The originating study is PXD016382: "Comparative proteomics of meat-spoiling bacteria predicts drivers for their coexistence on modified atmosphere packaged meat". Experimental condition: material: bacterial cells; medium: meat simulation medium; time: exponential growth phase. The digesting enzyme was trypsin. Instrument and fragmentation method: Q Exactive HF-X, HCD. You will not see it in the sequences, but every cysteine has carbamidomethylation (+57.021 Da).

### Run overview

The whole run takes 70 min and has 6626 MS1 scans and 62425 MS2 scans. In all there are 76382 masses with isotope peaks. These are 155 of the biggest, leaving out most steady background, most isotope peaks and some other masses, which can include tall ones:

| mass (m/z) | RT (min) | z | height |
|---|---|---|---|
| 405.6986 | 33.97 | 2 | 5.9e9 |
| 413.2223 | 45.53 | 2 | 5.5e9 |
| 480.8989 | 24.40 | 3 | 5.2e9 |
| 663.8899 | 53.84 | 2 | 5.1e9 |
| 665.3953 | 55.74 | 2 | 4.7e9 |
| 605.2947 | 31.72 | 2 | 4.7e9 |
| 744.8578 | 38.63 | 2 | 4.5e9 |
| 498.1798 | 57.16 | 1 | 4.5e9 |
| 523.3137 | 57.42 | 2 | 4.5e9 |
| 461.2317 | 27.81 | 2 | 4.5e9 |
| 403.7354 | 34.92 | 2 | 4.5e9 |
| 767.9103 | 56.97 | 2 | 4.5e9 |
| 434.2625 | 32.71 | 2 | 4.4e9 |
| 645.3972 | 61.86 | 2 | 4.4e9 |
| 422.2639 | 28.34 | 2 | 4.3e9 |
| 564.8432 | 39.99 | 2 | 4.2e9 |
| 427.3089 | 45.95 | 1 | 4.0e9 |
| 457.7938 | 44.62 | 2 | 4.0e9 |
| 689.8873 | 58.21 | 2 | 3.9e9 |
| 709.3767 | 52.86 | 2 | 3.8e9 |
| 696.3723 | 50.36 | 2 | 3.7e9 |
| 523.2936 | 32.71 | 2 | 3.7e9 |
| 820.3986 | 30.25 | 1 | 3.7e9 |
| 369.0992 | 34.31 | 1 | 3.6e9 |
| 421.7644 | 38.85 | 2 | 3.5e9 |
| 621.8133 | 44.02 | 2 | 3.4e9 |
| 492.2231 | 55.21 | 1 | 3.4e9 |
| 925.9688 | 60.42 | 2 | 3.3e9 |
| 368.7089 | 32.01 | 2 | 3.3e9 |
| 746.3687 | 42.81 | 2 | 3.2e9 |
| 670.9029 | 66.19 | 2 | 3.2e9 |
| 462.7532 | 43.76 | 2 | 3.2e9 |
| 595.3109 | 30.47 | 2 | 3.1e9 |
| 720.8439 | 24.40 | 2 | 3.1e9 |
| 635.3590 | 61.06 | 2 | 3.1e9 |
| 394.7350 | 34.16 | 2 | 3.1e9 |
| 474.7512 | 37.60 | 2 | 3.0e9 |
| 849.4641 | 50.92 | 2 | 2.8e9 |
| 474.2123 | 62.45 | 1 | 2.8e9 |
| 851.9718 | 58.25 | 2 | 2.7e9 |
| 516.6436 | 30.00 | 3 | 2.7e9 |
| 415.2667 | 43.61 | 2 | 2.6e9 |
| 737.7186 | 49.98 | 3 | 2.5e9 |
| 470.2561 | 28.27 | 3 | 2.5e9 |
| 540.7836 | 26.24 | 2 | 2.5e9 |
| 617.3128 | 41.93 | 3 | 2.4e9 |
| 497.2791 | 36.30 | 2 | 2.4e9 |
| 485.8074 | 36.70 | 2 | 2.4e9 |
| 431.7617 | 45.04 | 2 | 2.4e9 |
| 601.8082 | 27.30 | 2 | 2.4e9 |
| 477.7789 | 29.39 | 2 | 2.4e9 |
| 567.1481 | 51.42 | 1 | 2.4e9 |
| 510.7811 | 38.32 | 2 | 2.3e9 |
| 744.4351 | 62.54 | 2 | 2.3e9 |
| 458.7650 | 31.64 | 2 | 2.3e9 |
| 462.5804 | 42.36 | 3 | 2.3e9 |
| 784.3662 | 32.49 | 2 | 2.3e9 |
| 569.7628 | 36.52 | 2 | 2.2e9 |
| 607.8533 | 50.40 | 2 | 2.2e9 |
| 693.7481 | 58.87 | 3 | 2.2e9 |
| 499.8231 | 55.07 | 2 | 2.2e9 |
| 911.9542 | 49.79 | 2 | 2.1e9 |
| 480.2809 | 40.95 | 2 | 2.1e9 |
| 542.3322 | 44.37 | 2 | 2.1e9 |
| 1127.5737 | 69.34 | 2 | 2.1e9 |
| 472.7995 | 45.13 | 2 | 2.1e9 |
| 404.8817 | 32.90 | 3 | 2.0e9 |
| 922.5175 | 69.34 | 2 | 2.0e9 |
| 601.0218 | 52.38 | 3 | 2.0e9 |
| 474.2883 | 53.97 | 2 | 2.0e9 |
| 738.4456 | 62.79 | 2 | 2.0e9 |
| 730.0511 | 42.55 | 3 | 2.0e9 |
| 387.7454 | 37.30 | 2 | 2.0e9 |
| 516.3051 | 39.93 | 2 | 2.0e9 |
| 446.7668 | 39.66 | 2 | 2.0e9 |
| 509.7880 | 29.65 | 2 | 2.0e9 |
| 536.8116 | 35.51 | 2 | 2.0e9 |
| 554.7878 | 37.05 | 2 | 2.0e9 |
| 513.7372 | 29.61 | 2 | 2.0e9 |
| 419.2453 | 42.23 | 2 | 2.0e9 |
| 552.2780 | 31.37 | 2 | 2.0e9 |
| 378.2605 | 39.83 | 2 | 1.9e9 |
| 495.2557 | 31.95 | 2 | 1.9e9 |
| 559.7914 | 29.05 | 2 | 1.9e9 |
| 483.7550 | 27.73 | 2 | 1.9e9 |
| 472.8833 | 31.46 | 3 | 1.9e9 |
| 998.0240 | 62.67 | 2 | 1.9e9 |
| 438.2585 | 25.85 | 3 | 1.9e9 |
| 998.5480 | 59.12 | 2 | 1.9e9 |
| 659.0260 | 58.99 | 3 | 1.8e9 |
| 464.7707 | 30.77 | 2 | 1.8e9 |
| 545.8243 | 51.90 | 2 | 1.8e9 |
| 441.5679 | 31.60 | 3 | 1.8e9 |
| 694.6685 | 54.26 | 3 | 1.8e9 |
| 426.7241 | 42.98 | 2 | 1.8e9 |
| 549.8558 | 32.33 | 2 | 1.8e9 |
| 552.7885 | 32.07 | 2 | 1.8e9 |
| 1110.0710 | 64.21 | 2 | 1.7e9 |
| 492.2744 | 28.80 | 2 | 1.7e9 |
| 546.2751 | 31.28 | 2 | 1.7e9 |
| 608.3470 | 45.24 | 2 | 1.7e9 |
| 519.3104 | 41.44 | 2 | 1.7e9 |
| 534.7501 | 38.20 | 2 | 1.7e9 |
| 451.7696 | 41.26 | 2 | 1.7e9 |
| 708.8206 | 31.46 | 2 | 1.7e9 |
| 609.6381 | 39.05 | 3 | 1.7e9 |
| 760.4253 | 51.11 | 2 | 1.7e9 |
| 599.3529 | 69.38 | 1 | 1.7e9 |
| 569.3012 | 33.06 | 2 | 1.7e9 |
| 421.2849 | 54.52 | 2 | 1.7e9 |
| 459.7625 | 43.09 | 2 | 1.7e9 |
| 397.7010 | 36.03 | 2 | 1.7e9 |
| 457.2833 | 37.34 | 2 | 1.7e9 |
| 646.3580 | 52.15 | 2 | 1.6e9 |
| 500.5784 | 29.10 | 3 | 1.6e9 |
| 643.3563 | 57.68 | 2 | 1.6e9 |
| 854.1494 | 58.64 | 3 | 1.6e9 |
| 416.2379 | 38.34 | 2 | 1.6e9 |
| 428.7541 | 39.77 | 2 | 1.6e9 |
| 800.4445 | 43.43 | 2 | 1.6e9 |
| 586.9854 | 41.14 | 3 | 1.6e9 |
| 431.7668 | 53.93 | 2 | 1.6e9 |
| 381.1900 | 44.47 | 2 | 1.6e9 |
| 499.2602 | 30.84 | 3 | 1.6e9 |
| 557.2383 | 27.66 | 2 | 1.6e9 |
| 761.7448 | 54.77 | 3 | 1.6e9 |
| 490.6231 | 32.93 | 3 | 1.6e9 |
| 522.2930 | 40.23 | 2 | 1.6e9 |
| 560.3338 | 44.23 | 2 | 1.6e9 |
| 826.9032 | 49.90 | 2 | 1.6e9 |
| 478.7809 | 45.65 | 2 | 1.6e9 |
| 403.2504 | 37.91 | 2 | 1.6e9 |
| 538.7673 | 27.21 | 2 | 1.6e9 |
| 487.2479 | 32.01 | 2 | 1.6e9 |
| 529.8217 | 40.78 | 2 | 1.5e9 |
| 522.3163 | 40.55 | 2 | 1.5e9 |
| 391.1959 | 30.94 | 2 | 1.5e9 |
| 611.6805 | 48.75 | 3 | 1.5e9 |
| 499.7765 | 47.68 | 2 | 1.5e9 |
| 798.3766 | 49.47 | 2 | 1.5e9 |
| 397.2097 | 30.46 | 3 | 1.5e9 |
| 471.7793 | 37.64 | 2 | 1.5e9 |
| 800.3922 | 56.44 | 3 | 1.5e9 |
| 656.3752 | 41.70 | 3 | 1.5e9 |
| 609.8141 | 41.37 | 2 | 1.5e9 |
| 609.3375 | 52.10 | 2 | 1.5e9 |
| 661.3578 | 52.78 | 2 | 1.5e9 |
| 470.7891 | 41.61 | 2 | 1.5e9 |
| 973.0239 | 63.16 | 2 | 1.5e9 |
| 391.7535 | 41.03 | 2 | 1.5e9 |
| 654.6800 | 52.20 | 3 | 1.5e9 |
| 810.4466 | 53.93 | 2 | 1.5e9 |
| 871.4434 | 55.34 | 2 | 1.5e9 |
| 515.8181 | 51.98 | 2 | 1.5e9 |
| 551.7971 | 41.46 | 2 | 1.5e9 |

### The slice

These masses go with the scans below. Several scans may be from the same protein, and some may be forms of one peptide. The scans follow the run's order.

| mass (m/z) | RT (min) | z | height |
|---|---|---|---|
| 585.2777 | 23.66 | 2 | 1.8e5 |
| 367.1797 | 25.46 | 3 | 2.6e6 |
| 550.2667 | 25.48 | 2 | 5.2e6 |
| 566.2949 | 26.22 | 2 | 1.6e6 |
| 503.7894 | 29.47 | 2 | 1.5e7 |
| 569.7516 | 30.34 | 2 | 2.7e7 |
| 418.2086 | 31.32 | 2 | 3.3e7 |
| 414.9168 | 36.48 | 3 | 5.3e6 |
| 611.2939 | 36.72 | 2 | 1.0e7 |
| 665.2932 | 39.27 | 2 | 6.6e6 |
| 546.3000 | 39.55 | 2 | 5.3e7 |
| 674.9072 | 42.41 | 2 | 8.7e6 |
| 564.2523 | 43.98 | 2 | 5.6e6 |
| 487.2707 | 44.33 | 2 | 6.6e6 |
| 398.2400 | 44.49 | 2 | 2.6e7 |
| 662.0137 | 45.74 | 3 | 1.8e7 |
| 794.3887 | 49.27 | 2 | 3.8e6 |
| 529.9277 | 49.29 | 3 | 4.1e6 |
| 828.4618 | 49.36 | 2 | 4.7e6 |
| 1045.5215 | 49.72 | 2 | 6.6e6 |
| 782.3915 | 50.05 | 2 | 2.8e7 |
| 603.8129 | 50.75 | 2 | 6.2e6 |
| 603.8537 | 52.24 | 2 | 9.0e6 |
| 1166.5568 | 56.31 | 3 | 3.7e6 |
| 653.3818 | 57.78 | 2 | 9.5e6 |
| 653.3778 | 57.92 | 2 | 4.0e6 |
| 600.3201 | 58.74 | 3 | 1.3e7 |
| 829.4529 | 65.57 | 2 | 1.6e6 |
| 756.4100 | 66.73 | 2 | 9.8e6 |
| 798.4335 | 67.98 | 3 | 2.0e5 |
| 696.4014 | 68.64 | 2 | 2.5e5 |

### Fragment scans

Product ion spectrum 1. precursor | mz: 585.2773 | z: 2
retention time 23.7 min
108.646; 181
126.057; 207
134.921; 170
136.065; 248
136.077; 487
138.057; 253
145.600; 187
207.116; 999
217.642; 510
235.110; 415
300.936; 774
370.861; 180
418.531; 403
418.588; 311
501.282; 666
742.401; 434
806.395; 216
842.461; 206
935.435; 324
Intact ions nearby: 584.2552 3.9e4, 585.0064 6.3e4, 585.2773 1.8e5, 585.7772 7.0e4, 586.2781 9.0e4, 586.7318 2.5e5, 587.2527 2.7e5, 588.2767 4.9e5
What each peak is: 806.395 y7, 935.435 y8, 235.110 b2, 207.116 a2
Assignment: SFEDAMAKDR
Est. probability: 30%
Close rivals: nothing close

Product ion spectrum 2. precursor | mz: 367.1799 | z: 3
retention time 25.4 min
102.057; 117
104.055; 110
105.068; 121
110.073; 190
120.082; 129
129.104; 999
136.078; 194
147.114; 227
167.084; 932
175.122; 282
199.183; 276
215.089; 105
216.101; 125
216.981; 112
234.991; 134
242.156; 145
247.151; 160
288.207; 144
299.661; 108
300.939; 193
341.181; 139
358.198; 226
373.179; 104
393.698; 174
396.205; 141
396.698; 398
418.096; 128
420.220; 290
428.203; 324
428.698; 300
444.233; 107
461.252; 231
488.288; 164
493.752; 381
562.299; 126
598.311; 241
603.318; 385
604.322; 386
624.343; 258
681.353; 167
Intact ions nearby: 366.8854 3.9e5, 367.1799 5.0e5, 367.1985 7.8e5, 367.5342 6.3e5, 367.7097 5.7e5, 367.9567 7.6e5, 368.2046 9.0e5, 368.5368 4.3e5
What each peak is: 147.114 y1, 624.343 y5, 420.220 y7++, 102.057 a1, 104.055 immonium M, 120.082 immonium F
Assignment: EMSQDSFKK
Est. probability: 90%
Close rivals: nothing close

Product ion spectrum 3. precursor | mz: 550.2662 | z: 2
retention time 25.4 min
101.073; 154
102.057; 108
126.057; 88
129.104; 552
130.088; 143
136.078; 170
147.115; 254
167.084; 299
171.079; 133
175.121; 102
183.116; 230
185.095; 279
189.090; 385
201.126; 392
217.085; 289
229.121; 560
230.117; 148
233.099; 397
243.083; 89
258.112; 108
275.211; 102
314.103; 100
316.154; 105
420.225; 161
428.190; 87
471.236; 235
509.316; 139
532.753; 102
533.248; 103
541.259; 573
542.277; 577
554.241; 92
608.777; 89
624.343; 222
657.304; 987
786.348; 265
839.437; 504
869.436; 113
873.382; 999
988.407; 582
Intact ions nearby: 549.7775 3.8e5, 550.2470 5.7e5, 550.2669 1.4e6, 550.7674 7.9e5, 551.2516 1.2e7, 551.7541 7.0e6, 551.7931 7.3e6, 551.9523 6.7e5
Same neutral mass as scan 2, in a different charge state and at about the same time. The peaks in common include scan 2's y1, y5 and y7++.
What each peak is: 147.115 y1, 275.211 y2, 509.316 y4, 624.343 y5, 839.437 y7, 420.225 y7++, 129.104 y1-H2O, 130.088 y1-NH3, 243.083 b2-H2O, 102.057 a1, 233.099 a2, 541.259 p-H2O++, 101.073 immonium Q
Assignment: EMSQDSFKK
Est. probability: 99%
Close rivals: nothing close

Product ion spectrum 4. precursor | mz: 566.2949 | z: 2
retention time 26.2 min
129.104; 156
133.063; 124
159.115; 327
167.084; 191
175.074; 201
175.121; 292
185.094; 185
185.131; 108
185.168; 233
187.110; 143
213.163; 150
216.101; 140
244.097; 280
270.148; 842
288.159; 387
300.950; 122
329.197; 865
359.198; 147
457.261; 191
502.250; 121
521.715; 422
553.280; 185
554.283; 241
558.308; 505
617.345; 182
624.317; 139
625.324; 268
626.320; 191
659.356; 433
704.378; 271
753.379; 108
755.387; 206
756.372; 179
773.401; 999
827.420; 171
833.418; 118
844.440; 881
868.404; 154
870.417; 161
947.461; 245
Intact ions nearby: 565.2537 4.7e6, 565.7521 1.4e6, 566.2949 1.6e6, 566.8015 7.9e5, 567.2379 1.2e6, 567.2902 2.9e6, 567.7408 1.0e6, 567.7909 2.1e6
What each peak is: 175.121 y1, 329.197 y3, 457.261 y4, 558.308 y5, 659.356 y6, 773.401 y7, 844.440 y8, 175.074 b2, 288.159 b3, 359.198 b4, 755.387 y7-H2O, 756.372 y7-NH3, 827.420 y8-NH3, 270.148 b3-H2O, 185.131 LA internal, 216.101 NT internal
Assignment: SSLANTTQPGR
Est. probability: 90%
Close rivals: nothing close

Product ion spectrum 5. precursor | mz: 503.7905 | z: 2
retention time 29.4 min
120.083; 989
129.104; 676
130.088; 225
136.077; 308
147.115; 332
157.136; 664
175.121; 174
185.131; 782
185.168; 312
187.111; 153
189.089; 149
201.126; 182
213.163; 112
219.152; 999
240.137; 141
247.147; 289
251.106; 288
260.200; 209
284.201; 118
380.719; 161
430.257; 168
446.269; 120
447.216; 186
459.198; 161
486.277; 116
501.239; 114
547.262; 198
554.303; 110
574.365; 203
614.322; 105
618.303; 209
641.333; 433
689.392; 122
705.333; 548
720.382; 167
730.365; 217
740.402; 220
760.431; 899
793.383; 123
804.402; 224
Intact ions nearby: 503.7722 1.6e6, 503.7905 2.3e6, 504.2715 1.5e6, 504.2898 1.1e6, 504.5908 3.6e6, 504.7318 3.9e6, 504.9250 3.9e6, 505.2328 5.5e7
What each peak is: 147.115 y1, 260.200 y2, 446.269 y4, 574.365 y5, 689.392 y6, 760.431 y7, 380.719 y7++, 430.257 y8++, 247.147 b2, 129.104 y1-H2O, 130.088 y1-NH3, 219.152 a2, 120.083 immonium F
Assignment: FVADKGELK
Est. probability: 99%
Close rivals: nothing close

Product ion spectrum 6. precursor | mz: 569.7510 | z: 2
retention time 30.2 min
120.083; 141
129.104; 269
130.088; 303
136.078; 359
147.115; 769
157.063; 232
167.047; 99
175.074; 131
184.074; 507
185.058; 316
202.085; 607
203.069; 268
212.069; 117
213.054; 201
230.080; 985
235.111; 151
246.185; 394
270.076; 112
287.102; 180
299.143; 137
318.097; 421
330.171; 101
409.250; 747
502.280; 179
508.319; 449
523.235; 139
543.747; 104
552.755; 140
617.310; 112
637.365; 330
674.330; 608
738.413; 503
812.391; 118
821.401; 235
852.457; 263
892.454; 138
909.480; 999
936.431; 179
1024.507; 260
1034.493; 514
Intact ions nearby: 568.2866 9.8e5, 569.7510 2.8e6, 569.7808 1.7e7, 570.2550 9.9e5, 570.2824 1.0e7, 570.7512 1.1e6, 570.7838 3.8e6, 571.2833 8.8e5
What each peak is: 502.280 y4, 617.310 y5, 674.330 y6, 821.401 y7, 936.431 y8, 203.069 b2, 318.097 b3, 185.058 b2-H2O, 175.074 a2, 120.083 immonium F
Assignment: SDDFGDNVNR
Est. probability: 99%
Close rivals: nothing close
Probable co-eluting peptide: NDGNTEVYVK (2+, m/z 569.78): 147.115 y1, 230.080 b2, 246.185 y2, 287.102 b3, 409.250 y3, 508.319 y4, 637.365 y5, 738.413 y6, 852.457 y7, 909.480 y8, 1024.507 y9

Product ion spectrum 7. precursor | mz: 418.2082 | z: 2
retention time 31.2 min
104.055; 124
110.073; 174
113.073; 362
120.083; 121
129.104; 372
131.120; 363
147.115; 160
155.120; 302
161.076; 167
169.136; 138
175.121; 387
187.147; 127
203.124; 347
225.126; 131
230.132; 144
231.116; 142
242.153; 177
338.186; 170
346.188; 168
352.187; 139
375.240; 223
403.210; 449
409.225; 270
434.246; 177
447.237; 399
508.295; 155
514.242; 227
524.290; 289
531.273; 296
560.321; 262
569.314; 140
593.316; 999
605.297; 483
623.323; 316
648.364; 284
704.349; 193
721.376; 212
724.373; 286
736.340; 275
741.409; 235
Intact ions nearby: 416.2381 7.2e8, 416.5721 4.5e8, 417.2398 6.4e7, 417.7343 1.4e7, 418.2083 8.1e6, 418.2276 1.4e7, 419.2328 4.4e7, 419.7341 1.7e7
What each peak is: 175.121 y1, 375.240 y3, 605.297 y5, 736.340 y6, 231.116 b2, 203.124 a2, 104.055 immonium M
Assignment: VMDDLSR
Est. probability: 90%
Close rivals: nothing close

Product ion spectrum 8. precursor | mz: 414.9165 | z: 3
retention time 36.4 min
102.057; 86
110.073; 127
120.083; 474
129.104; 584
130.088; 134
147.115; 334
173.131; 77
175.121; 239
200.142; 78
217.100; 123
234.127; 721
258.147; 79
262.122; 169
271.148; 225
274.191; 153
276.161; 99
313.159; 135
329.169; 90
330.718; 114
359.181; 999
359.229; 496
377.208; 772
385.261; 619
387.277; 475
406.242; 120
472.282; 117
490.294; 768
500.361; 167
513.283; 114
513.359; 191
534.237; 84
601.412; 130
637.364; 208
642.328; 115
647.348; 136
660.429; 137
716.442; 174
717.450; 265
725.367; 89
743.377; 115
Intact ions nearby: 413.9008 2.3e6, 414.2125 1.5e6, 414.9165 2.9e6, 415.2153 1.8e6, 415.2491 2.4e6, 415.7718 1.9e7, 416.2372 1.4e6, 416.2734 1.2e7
What each peak is: 175.121 y1, 274.191 y2, 387.277 y3, 500.361 y4, 601.412 y5, 513.283 b4, 642.328 b5, 743.377 b6, 725.367 b6-H2O, 102.057 immonium E
Assignment: IRNEETILVR
Est. probability: 99%
Close rivals: nothing close
Probable co-eluting peptide: LGFKPIR (2+, m/z 415.77): 385.261 y3, 513.359 y4, 660.429 y5, 717.450 y6

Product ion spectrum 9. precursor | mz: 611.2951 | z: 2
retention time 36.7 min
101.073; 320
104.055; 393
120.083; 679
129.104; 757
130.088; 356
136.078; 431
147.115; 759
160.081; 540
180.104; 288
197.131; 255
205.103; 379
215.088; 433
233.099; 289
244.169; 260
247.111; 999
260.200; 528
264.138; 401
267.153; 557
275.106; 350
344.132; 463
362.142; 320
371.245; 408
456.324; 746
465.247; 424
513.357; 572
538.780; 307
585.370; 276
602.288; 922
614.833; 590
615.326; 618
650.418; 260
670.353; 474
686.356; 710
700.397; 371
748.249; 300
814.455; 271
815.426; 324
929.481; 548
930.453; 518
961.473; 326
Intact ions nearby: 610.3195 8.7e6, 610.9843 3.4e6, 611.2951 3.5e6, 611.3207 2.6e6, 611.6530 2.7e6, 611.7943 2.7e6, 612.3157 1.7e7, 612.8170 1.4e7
What each peak is: 147.115 y1, 260.200 y2, 456.324 y4, 585.370 y5, 700.397 y6, 815.426 y7, 930.453 y8, 129.104 y1-H2O, 130.088 y1-NH3, 275.106 b2-NH3, 748.249 b6-H2O, 101.073 a1, 264.138 a2, 602.288 p-H2O++, 136.078 immonium Y
Assignment: QYDDDEPVLK
Est. probability: 99%
Close rivals: nothing close

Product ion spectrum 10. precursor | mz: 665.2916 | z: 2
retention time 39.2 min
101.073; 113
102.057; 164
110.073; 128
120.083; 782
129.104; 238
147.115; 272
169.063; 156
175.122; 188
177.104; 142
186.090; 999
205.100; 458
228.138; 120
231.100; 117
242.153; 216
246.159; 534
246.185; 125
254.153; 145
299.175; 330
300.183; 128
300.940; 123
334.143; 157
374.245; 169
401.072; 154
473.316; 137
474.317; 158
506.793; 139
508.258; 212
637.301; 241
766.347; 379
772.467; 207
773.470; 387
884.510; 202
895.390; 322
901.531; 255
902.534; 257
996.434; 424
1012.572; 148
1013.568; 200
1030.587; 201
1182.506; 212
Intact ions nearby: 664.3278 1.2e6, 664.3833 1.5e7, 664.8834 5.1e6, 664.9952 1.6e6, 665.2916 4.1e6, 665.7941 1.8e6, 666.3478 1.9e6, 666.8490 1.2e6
What each peak is: 175.122 y1, 246.159 y2, 508.258 y4, 637.301 y5, 766.347 y6, 895.390 y7, 996.434 y8, 1182.506 y10, 205.100 b2, 334.143 b3, 177.104 a2, 231.100 ET internal, 102.057 immonium E, 120.083 immonium F
Assignment: FGETEEEFDAR
Est. probability: 99%
Close rivals: nothing close
Probable co-eluting peptide: ANLQQGEIVQVK (2+, m/z 663.88): 147.115 y1, 186.090 b2, 246.185 y2, 299.175 b3, 374.245 y3, 473.316 y4, 772.467 y7

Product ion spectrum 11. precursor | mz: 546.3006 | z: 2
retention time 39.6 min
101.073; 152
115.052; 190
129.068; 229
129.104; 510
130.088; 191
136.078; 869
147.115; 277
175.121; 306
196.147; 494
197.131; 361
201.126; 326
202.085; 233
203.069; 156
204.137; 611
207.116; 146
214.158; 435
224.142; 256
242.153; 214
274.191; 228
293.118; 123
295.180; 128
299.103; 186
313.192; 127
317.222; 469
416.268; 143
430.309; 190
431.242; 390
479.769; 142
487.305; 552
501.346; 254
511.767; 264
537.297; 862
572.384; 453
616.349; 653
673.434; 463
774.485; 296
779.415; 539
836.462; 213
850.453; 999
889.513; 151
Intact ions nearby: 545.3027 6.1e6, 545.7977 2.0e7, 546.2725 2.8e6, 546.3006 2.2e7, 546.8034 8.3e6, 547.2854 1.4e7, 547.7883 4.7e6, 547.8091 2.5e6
What each peak is: 175.121 y1, 416.268 y3, 487.305 y4, 616.349 y5, 779.415 y6, 850.453 y7, 242.153 b2, 313.192 b3, 224.142 b2-H2O, 295.180 b3-H2O, 101.073 a1, 214.158 a2, 537.297 p-H2O++, 293.118 YE internal, 136.078 immonium Y
Assignment: QLAYEALQR
Est. probability: 90%
Close rivals: nothing close
Probable co-eluting peptide: GGSDTTAALLGK (2+, m/z 545.79): 115.052 b2, 147.115 y1, 202.085 b3, 204.137 y2, 317.222 y3, 430.309 y4, 501.346 y5, 572.384 y6, 673.434 y7, 774.485 y8, 889.513 y9

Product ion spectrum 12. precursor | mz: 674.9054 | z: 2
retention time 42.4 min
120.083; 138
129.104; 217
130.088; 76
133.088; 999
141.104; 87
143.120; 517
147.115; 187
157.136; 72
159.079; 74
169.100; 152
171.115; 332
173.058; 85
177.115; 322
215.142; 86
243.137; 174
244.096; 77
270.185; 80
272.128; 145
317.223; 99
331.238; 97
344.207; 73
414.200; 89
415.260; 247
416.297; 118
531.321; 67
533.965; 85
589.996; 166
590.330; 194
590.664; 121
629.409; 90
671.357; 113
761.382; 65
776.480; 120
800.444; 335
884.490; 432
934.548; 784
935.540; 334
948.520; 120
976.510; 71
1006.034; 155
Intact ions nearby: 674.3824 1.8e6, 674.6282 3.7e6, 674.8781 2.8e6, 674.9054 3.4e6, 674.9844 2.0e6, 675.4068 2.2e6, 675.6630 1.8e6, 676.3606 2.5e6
What each peak is: nothing assigned
Assignment: unassigned

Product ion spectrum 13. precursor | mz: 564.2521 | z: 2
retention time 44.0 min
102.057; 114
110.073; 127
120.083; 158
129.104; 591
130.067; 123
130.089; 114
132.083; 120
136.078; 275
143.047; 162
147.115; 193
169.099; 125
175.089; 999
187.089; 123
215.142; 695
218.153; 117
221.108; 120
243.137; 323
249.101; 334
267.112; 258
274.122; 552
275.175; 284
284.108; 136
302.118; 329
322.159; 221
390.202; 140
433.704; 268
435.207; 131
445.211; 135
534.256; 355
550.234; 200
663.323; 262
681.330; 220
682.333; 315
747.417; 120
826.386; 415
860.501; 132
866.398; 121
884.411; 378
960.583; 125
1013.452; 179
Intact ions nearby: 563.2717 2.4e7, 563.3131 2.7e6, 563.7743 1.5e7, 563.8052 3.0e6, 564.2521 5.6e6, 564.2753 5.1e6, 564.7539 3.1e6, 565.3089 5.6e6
What each peak is: 147.115 y1, 275.175 y2, 435.207 y3, 550.234 y4, 663.323 y5, 826.386 y6, 302.118 b2, 129.104 y1-H2O, 130.089 y1-NH3, 267.112 y4-NH3++, 284.108 b2-H2O, 274.122 a2, 136.078 immonium Y
Assignment: DWYLDCQK
Est. probability: 99%
Close rivals: nothing close

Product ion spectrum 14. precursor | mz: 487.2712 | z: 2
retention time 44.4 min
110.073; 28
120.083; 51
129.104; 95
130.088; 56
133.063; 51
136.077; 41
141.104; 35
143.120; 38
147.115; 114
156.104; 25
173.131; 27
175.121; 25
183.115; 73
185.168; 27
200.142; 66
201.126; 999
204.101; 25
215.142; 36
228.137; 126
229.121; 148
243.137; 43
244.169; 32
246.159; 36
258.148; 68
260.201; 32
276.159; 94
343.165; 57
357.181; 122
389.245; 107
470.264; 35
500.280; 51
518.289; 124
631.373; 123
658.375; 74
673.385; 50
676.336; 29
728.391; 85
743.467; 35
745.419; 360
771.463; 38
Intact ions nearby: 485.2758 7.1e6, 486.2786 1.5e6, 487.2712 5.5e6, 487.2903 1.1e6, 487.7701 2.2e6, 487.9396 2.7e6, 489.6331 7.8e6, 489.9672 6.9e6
What each peak is: 147.115 y1, 276.159 y2, 389.245 y3, 518.289 y4, 631.373 y5, 745.419 y6, 229.121 b2, 343.165 b3, 129.104 y1-H2O, 130.088 y1-NH3, 258.148 y2-H2O, 500.280 y4-H2O, 728.391 y6-NH3, 201.126 a2, 200.142 LN-CO internal, 215.142 IE-CO internal, 228.137 LN internal, 243.137 IE internal, 357.181 NIE internal, 470.264 LNIE internal
Assignment: DLNIEIEK
Est. probability: 99%
Close rivals: nothing close

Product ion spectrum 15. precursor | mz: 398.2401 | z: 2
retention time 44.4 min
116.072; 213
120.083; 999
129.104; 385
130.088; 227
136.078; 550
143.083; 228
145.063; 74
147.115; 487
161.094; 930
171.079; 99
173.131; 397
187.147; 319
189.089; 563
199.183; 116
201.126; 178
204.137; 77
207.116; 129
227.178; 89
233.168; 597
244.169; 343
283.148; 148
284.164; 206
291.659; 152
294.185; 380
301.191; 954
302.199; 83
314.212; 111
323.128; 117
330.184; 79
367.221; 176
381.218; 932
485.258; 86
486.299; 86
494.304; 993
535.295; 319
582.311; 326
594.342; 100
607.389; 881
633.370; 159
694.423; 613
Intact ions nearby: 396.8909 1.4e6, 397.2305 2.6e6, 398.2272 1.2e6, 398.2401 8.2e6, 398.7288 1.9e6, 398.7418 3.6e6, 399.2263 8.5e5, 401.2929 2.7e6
What each peak is: 147.115 y1, 294.185 y2, 381.218 y3, 494.304 y4, 607.389 y5, 694.423 y6, 189.089 b2, 129.104 y1-H2O, 130.088 y1-NH3, 171.079 b2-H2O, 284.164 b3-H2O, 161.094 a2, 173.131 SI-CO internal, 199.183 II-CO internal, 201.126 SI internal, 227.178 II internal, 314.212 SII internal, 120.083 immonium F
Assignment: TSIISFK
Est. probability: 99%
Close rivals: nothing close

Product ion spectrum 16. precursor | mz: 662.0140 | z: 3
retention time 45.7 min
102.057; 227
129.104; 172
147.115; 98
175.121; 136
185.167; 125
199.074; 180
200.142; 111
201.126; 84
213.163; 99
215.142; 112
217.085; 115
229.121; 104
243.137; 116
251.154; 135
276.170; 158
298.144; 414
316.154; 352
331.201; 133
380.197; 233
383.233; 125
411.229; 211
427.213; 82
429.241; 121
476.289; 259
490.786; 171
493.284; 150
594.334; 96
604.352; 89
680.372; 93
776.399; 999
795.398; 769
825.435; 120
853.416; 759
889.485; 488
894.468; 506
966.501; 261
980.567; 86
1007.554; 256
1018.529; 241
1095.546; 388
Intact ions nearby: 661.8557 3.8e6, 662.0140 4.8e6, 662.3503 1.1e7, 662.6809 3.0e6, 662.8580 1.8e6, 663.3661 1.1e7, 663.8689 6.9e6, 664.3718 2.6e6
What each peak is: 175.121 y1, 276.170 y2, 476.289 y4, 604.352 y5, 776.399 y7, 889.485 y8, 1018.529 y9, 251.154 b2, 380.197 b3, 493.284 b4, 594.334 b5, 853.416 b8, 427.213 b8++, 966.501 b9, 1095.546 b10, 201.126 SI internal, 215.142 IT internal, 229.121 DI internal, 243.137 EI internal, 102.057 immonium E
Assignment: LHEITSGDIEIDGQSITR
Est. probability: 99%
Close rivals: nothing close

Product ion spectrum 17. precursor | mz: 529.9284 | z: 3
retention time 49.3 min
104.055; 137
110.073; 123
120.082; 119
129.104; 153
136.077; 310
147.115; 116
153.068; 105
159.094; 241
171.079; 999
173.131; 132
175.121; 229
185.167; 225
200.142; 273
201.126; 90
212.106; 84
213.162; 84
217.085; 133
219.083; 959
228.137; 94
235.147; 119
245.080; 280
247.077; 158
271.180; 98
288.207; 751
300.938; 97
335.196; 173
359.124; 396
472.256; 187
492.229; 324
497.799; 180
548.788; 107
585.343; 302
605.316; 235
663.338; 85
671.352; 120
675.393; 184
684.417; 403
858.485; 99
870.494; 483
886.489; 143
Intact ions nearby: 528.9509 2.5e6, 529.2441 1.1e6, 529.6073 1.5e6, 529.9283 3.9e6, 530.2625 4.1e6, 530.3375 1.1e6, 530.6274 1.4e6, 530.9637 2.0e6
What each peak is: 147.115 y1, 335.196 y3, 472.256 y4, 585.343 y5, 684.417 y6, 870.494 y7, 671.352 y11++, 247.077 b2, 129.104 y1-H2O, 159.094 y3-H2O++, 219.083 a2, 359.124 DEN internal, 104.055 immonium M, 110.073 immonium H
Assignment: DMDENIWVIHSTK
Est. probability: 99%
Close rivals: nothing close

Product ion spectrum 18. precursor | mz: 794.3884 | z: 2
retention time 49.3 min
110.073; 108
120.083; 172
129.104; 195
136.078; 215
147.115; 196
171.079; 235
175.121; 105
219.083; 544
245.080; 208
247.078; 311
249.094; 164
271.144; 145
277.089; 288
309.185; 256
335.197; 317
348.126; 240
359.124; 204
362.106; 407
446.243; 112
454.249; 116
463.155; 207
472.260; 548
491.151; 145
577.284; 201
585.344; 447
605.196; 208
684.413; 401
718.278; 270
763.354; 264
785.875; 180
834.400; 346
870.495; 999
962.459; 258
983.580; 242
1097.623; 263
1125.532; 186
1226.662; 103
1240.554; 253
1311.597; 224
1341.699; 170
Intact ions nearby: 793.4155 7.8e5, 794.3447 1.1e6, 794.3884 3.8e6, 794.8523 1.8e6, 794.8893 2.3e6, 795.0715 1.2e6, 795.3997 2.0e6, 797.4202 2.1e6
Same neutral mass as scan 17, in a different charge state and at about the same time. Shared peaks include that scan's b2, y1, y3, y4, y5, y6 and y7.
What each peak is: 147.115 y1, 335.197 y3, 472.260 y4, 585.344 y5, 684.413 y6, 870.495 y7, 983.580 y8, 1097.623 y9, 1226.662 y10, 1341.699 y11, 247.078 b2, 362.106 b3, 491.151 b4, 605.196 b5, 718.278 b6, 129.104 y1-H2O, 454.249 y4-H2O, 219.083 a2, 463.155 a4, 785.875 p-NH3++, 245.080 DE internal, 359.124 DEN internal, 110.073 immonium H
Assignment: DMDENIWVIHSTK
Est. probability: 99%
Close rivals: nothing close

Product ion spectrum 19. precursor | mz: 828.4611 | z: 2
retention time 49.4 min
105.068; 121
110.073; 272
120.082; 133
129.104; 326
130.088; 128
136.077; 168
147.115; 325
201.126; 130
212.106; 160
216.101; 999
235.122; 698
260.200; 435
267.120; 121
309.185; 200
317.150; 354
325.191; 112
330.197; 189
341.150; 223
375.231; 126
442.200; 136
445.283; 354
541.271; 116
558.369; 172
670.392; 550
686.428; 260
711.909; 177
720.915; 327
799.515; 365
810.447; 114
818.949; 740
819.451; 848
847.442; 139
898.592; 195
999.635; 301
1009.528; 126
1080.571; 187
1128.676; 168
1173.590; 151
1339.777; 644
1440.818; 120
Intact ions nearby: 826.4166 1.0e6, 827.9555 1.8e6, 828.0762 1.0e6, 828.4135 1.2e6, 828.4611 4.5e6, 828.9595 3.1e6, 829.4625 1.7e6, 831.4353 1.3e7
What each peak is: 147.115 y1, 260.200 y2, 445.283 y4, 558.369 y5, 686.428 y6, 799.515 y7, 898.592 y8, 999.635 y9, 1128.676 y10, 1339.777 y12, 670.392 y12++, 1440.818 y13, 720.915 y13++, 216.101 b2, 317.150 b3, 129.104 y1-H2O, 130.088 y1-NH3, 711.909 y13-H2O++, 819.451 p-H2O++, 201.126 TV internal, 212.106 PN internal, 341.150 PNE internal, 442.200 TPNE internal, 541.271 PNETV internal
Assignment: SQTPNETVIQIGQLK
Est. probability: 99%
Close rivals: nothing close

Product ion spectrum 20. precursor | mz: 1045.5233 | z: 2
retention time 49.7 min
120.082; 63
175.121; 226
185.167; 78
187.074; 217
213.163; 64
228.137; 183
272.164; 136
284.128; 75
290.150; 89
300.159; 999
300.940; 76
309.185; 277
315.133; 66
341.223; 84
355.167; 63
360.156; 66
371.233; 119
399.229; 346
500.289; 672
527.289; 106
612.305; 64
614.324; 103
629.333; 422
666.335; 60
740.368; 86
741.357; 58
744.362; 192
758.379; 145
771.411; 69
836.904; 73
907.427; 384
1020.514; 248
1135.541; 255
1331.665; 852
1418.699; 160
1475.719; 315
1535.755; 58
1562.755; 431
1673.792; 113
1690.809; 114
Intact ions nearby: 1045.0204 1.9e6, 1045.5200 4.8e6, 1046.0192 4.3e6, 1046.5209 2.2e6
What each peak is: 175.121 y1, 290.150 y2, 500.289 y4, 629.333 y5, 744.362 y6, 907.427 y7, 1020.514 y8, 1135.541 y9, 1331.665 y11, 666.335 y11++, 1418.699 y12, 1475.719 y13, 1562.755 y14, 1690.809 y15, 187.074 b2, 300.159 b3, 399.229 b4, 527.289 b5, 614.324 b6, 758.379 b8, 612.305 y5-NH3, 1673.792 y15-NH3, 836.904 y15-H2O++, 740.368 b8-H2O, 741.357 b8-NH3, 272.164 a3, 371.233 a4, 185.167 IV-CO internal, 213.163 IV internal, 228.137 VQ internal, 341.223 IVQ internal, 360.156 QSGS internal
Assignment: GEIVQSGSPVDIYDEPIDR picked at isotope +1
Est. probability: 99%
Close rivals: nothing close

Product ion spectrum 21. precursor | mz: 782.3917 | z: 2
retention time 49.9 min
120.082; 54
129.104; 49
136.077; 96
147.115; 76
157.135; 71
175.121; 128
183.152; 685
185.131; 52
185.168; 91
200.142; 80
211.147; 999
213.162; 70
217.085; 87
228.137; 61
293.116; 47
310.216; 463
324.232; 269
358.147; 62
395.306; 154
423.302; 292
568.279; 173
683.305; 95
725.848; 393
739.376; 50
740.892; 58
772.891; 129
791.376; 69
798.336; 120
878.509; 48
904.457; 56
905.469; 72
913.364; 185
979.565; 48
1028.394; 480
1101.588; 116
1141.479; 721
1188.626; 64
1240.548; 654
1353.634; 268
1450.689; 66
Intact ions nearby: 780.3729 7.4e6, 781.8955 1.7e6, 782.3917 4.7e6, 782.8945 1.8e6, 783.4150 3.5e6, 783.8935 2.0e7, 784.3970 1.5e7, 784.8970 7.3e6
What each peak is: 175.121 y1, 568.279 y4, 683.305 y5, 798.336 y6, 913.364 y7, 1028.394 y8, 1141.479 y9, 1240.548 y10, 1353.634 y11, 1450.689 y12, 725.848 y12++, 211.147 b2, 324.232 b3, 423.302 b4, 183.152 a2, 395.306 a4, 185.168 IV-CO internal, 213.162 IV internal, 310.216 PIV internal, 136.077 immonium Y
Assignment: IPIVLDDDDYTER
Est. probability: 99%
Close rivals: nothing close

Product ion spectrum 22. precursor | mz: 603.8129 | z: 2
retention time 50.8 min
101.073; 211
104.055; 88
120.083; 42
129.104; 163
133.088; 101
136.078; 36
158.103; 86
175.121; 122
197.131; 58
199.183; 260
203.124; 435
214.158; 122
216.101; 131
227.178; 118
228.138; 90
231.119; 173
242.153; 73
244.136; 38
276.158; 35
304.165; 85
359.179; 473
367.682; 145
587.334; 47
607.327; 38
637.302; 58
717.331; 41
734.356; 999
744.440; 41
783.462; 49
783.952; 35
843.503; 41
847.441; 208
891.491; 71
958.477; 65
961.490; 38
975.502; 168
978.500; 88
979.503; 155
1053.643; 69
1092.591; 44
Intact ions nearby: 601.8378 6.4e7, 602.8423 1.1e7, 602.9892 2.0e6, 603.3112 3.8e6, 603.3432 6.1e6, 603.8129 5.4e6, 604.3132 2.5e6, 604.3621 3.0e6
What each peak is: 175.121 y1, 304.165 y2, 637.302 y5, 734.356 y6, 367.682 y6++, 847.441 y7, 975.502 y8, 231.119 b2, 359.179 b3, 717.331 y6-NH3, 958.477 y8-NH3, 203.124 a2, 214.158 QL-CO internal, 228.138 VQ internal, 242.153 QL internal, 101.073 immonium Q, 104.055 immonium M, 120.083 immonium F
Assignment: MVQLPGFEER picked at isotope +1
Est. probability: 99%
Close rivals: nothing close

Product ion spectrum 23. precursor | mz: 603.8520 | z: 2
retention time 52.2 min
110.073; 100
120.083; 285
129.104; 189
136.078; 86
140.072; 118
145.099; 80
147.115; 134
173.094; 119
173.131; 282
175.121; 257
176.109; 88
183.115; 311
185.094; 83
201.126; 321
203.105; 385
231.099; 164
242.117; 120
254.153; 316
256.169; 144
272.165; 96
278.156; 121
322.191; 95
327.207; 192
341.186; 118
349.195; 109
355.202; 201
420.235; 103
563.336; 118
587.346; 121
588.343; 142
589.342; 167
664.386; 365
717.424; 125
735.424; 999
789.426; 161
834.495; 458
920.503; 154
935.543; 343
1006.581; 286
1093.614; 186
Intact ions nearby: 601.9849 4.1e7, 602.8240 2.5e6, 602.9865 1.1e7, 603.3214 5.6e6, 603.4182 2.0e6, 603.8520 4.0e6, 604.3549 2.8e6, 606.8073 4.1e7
What each peak is: 175.121 y1, 322.191 y2, 563.336 y4, 664.386 y5, 735.424 y6, 834.495 y7, 935.543 y8, 1006.581 y9, 1093.614 y10, 201.126 b2, 272.165 b3, 183.115 b2-H2O, 254.153 b3-H2O, 355.202 b4-H2O, 173.131 a2, 145.099 AT-CO internal, 173.094 AT internal, 120.083 immonium F
Assignment: LSATVATQLFR
Est. probability: 99%
Close rivals: nothing close

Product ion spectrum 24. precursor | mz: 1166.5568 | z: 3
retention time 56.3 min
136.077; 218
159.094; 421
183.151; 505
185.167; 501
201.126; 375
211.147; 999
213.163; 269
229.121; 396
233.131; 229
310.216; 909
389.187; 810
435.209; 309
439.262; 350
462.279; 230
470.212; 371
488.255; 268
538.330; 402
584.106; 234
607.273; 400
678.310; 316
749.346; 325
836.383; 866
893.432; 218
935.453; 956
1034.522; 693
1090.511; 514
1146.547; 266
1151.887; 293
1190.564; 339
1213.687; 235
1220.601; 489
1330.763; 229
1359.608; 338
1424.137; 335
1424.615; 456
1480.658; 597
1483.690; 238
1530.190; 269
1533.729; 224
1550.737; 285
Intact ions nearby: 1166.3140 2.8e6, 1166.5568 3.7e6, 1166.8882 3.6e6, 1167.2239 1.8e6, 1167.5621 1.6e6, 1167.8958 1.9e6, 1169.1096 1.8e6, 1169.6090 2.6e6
What each peak is: 435.209 y3, 1483.690 y11, 1359.608 y22++, 1424.137 y23++, 1480.658 y24++, 1530.190 y25++, 1090.511 y27+++, 229.121 b2, 439.262 b4, 538.330 b5, 201.126 a2, 310.216 PLV internal, 136.077 immonium Y, 159.094 immonium W
Assignment: VEPLVIESDQDENQSPFSVEKDWYLDCQK
Est. probability: 60%
Close rivals: nothing close

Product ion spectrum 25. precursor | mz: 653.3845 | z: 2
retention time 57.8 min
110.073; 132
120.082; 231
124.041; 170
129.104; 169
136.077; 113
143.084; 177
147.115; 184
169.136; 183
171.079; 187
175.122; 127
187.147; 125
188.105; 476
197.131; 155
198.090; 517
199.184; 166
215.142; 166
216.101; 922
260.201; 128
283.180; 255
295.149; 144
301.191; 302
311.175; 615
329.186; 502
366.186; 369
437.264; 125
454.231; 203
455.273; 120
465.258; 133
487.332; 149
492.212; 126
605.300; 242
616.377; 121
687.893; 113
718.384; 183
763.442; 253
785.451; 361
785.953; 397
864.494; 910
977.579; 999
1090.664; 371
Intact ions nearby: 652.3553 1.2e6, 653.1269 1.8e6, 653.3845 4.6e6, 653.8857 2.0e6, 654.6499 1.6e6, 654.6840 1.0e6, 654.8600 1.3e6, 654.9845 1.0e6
What each peak is: 147.115 y1, 260.201 y2, 487.332 y4, 616.377 y5, 763.442 y6, 864.494 y7, 977.579 y8, 1090.664 y9, 216.101 b2, 329.186 b3, 129.104 y1-H2O, 198.090 b2-H2O, 311.175 b3-H2O, 188.105 a2, 301.191 a3, 187.147 TI-CO internal, 197.131 TI-H2O internal, 215.142 TI internal, 492.212 TFEN internal, 120.082 immonium F
Assignment: NTIITFENIIK
Est. probability: 99%
Close rivals: nothing close

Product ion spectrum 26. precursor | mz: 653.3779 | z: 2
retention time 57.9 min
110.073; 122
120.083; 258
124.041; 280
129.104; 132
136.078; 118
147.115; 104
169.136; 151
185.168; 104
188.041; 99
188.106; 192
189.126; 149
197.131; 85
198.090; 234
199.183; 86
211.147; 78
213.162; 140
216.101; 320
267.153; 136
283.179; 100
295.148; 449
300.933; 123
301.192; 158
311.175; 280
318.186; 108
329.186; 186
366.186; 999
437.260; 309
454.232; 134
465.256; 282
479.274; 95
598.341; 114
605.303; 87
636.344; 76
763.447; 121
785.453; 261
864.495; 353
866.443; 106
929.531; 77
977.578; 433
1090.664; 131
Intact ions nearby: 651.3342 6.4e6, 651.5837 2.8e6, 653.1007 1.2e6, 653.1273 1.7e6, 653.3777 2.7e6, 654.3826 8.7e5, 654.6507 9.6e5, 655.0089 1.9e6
The same precursor as scan 25 and at about the same time. The peaks in common include that scan's b2, b3, y1, y6, y7, y8 and y9.
What each peak is: 147.115 y1, 763.447 y6, 864.495 y7, 977.578 y8, 1090.664 y9, 216.101 b2, 329.186 b3, 129.104 y1-H2O, 198.090 b2-H2O, 311.175 b3-H2O, 188.106 a2, 301.192 a3, 120.083 immonium F
Assignment: NTIITFENIIK
Est. probability: 90%
Close rivals: nothing close

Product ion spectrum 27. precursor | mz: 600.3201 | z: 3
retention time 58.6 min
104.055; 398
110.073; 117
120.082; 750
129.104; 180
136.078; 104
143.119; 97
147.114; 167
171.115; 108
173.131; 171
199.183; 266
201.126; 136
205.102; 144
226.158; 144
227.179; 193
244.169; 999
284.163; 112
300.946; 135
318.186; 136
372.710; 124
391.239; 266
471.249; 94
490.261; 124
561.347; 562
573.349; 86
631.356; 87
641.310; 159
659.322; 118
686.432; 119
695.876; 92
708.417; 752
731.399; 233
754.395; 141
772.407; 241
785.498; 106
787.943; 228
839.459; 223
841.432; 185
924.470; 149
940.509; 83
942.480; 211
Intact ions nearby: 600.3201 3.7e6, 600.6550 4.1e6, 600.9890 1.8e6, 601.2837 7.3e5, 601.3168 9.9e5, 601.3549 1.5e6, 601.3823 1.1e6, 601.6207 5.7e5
What each peak is: 147.114 y1, 244.169 y2, 391.239 y3, 561.347 y5, 708.417 y6, 839.459 y7, 940.509 y8, 171.115 b2, 659.322 b6, 772.407 b7, 129.104 y1-H2O, 226.158 y2-H2O, 641.310 b6-H2O, 754.395 b7-H2O, 841.432 b8-H2O, 942.480 b9-H2O, 143.119 a2, 173.131 LS-CO internal, 201.126 LS internal, 318.186 FGL internal, 104.055 immonium M, 110.073 immonium H, 120.082 immonium F, 136.078 immonium Y
Assignment: VAYHSTLSTMFGLFPK
Est. probability: 99%
Close rivals: nothing close

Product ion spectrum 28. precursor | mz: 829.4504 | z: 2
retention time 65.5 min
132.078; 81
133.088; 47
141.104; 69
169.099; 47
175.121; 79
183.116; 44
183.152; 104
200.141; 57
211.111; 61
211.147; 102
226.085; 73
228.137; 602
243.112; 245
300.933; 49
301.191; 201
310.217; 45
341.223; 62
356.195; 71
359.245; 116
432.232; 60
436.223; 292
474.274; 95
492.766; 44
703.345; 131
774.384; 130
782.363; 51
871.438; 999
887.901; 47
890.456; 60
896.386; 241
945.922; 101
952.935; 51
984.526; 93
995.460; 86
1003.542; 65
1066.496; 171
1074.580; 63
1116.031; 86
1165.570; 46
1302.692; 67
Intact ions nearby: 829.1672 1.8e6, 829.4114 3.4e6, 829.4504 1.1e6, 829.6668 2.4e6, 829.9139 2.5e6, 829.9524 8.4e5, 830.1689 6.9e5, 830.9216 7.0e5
What each peak is: 301.191 y3, 432.232 y4, 890.456 y8, 1003.542 y9, 1074.580 y10, 1302.692 y12, 243.112 b2, 356.195 b3, 226.085 b2-NH3
Assignment: NQIDLAILDVMMPGK
Est. probability: 99%
Close rivals: nothing close

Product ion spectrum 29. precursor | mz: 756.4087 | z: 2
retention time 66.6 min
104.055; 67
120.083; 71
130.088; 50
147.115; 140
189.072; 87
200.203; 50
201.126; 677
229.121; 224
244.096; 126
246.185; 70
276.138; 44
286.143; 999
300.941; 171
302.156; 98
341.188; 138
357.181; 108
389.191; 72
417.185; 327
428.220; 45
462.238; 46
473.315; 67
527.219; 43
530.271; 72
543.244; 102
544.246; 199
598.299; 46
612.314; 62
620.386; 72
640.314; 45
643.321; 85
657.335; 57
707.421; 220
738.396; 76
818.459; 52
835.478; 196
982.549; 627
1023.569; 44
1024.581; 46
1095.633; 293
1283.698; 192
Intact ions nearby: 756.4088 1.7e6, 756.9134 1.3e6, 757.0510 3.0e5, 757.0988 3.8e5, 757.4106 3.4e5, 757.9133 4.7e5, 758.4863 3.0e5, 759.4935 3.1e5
What each peak is: 147.115 y1, 246.185 y2, 473.315 y4, 620.386 y5, 707.421 y6, 835.478 y7, 982.549 y8, 1095.633 y9, 1283.698 y11, 229.121 b2, 286.143 b3, 417.185 b4, 530.271 b5, 130.088 y1-NH3, 818.459 y7-NH3, 201.126 a2, 389.191 a4, 189.072 GM internal, 276.138 FQ internal, 302.156 IGM internal, 462.238 SFNL internal, 104.055 immonium M, 120.083 immonium F
Assignment: DIGMIFQSFNLVK
Est. probability: 99%
Close rivals: nothing close

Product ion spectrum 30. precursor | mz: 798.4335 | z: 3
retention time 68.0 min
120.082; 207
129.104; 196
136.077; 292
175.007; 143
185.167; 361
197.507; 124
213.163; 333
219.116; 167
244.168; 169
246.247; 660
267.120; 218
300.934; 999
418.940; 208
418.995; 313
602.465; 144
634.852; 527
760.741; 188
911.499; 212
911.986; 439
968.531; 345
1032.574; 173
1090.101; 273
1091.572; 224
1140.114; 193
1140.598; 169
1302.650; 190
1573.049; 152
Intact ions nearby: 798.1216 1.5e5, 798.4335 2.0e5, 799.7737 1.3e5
What each peak is: nothing assigned
Assignment: unassigned

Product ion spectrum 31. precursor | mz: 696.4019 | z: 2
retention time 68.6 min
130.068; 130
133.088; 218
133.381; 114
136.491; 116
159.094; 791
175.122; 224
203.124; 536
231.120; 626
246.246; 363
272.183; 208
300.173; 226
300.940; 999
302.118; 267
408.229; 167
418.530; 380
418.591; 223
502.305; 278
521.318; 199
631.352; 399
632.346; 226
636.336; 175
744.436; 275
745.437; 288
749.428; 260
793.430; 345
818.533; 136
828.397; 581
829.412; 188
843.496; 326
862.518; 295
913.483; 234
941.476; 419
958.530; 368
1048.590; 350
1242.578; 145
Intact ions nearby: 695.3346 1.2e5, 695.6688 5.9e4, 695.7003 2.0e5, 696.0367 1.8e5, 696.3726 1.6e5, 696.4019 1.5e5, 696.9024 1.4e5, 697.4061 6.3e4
What each peak is: 408.229 y3, 521.318 y4, 636.336 y5, 749.428 y6, 862.518 y7, 1048.590 y8, 231.120 b2, 203.124 a2, 159.094 immonium W
Assignment: VMLWLIDINFK
Est. probability: 99%
Close rivals: nothing close

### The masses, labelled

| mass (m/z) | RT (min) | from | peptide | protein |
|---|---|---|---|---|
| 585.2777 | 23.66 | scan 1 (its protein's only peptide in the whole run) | SFEDAMAKDR (only a guess) | Bacterial archaeo-eukaryotic release factor family 6 domain-containing protein (A0A9Q3SZV1), if the peptide is right (rests on one peptide) |
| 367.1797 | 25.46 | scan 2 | EMSQDSFKK | DUF3887 domain-containing protein (A0AAW9JQP0) |
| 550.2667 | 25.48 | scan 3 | EMSQDSFKK | DUF3887 domain-containing protein (A0AAW9JQP0) |
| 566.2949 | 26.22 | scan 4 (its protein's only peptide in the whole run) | SSLANTTQPGR | Lipoprotein (A0AAW9JVV0) (rests on one peptide) |
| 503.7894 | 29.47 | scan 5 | FVADKGELK | DUF3887 domain-containing protein (A0AAW9JQP0) |
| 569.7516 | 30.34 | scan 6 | SDDFGDNVNR | UDP-glucose 4-epimerase (A0AAW9JZH4) |
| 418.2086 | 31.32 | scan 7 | VMDDLSR | phnC |
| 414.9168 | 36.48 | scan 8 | IRNEETILVR | UDP-glucose 4-epimerase (A0AAW9JZH4) |
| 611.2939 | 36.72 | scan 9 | QYDDDEPVLK | potA |
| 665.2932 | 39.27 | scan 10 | FGETEEEFDAR | potA |
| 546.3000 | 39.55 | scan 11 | QLAYEALQR | phnC |
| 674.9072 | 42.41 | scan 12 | unknown | - |
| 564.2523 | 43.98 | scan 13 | DWYLDCQK | UDP-glucose 4-epimerase (A0AAW9JZH4) |
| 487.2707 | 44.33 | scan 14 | DLNIEIEK | phnC |
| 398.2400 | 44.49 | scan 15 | TSIISFK | phnC |
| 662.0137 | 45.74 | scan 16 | LHEITSGDIEIDGQSITR | phnC |
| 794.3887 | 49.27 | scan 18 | DMDENIWVIHSTK | potA |
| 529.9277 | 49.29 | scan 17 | DMDENIWVIHSTK | potA |
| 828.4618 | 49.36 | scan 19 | SQTPNETVIQIGQLK | Heme response regulator HssR (A0AAW9JP44) |
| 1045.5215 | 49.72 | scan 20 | GEIVQSGSPVDIYDEPIDR picked at isotope +1 | potA |
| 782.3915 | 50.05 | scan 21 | IPIVLDDDDYTER | UDP-glucose 4-epimerase (A0AAW9JZH4) |
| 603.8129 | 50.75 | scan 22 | MVQLPGFEER picked at isotope +1 | potA |
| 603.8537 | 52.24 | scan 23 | LSATVATQLFR | potA |
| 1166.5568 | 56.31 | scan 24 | VEPLVIESDQDENQSPFSVEKDWYLDCQK (uncertain) | UDP-glucose 4-epimerase (A0AAW9JZH4), if the peptide is right |
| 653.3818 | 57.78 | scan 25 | NTIITFENIIK | potA |
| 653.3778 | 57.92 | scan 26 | NTIITFENIIK | potA |
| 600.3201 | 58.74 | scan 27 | VAYHSTLSTMFGLFPK | phnC |
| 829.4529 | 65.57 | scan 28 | NQIDLAILDVMMPGK | Heme response regulator HssR (A0AAW9JP44) |
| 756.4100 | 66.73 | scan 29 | DIGMIFQSFNLVK | phnC |
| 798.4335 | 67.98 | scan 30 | unknown | - |
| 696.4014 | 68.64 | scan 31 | VMLWLIDINFK | UDP-glucose 4-epimerase (A0AAW9JZH4) |

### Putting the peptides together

- Scans 2, 3 and 5: 2 peptides of DUF3887 domain-containing protein (RAK27_10010, A0AAW9JQP0). These scans cover residues 69-77 and 82-90 of its 141 residues.
- Scans 6, 8, 13, 21 and 31: 5 peptides of UDP-glucose 4-epimerase (RAK27_15495, A0AAW9JZH4). These scans cover residues 37-46, 155-167, 175-184, 201-211 and 258-265 of its 295 residues. Scan 24 may belong here too.
- Scans 7, 11, 14, 15, 16, 27 and 29: 7 peptides of Phosphonate ABC transporter ATP-binding protein (phnC, A0AAW9JV11). These scans cover residues 9-15, 30-37, 61-78, 90-102, 115-130, 134-142 and 194-200 of its 265 residues.
- Scans 9, 10, 17, 18, 20, 22, 23, 25 and 26: 7 peptides of Spermidine/putrescine import ATP-binding protein PotA (potA, A0AAW9JMG4). These scans cover residues 4-24, 124-133, 214-232, 293-303, 313-325 and 347-357 of its 364 residues.
- Scans 19 and 28: 2 peptides of Heme response regulator HssR (RAK27_06165, A0AAW9JP44). These scans cover residues 44-58 and 119-133 of its 223 residues.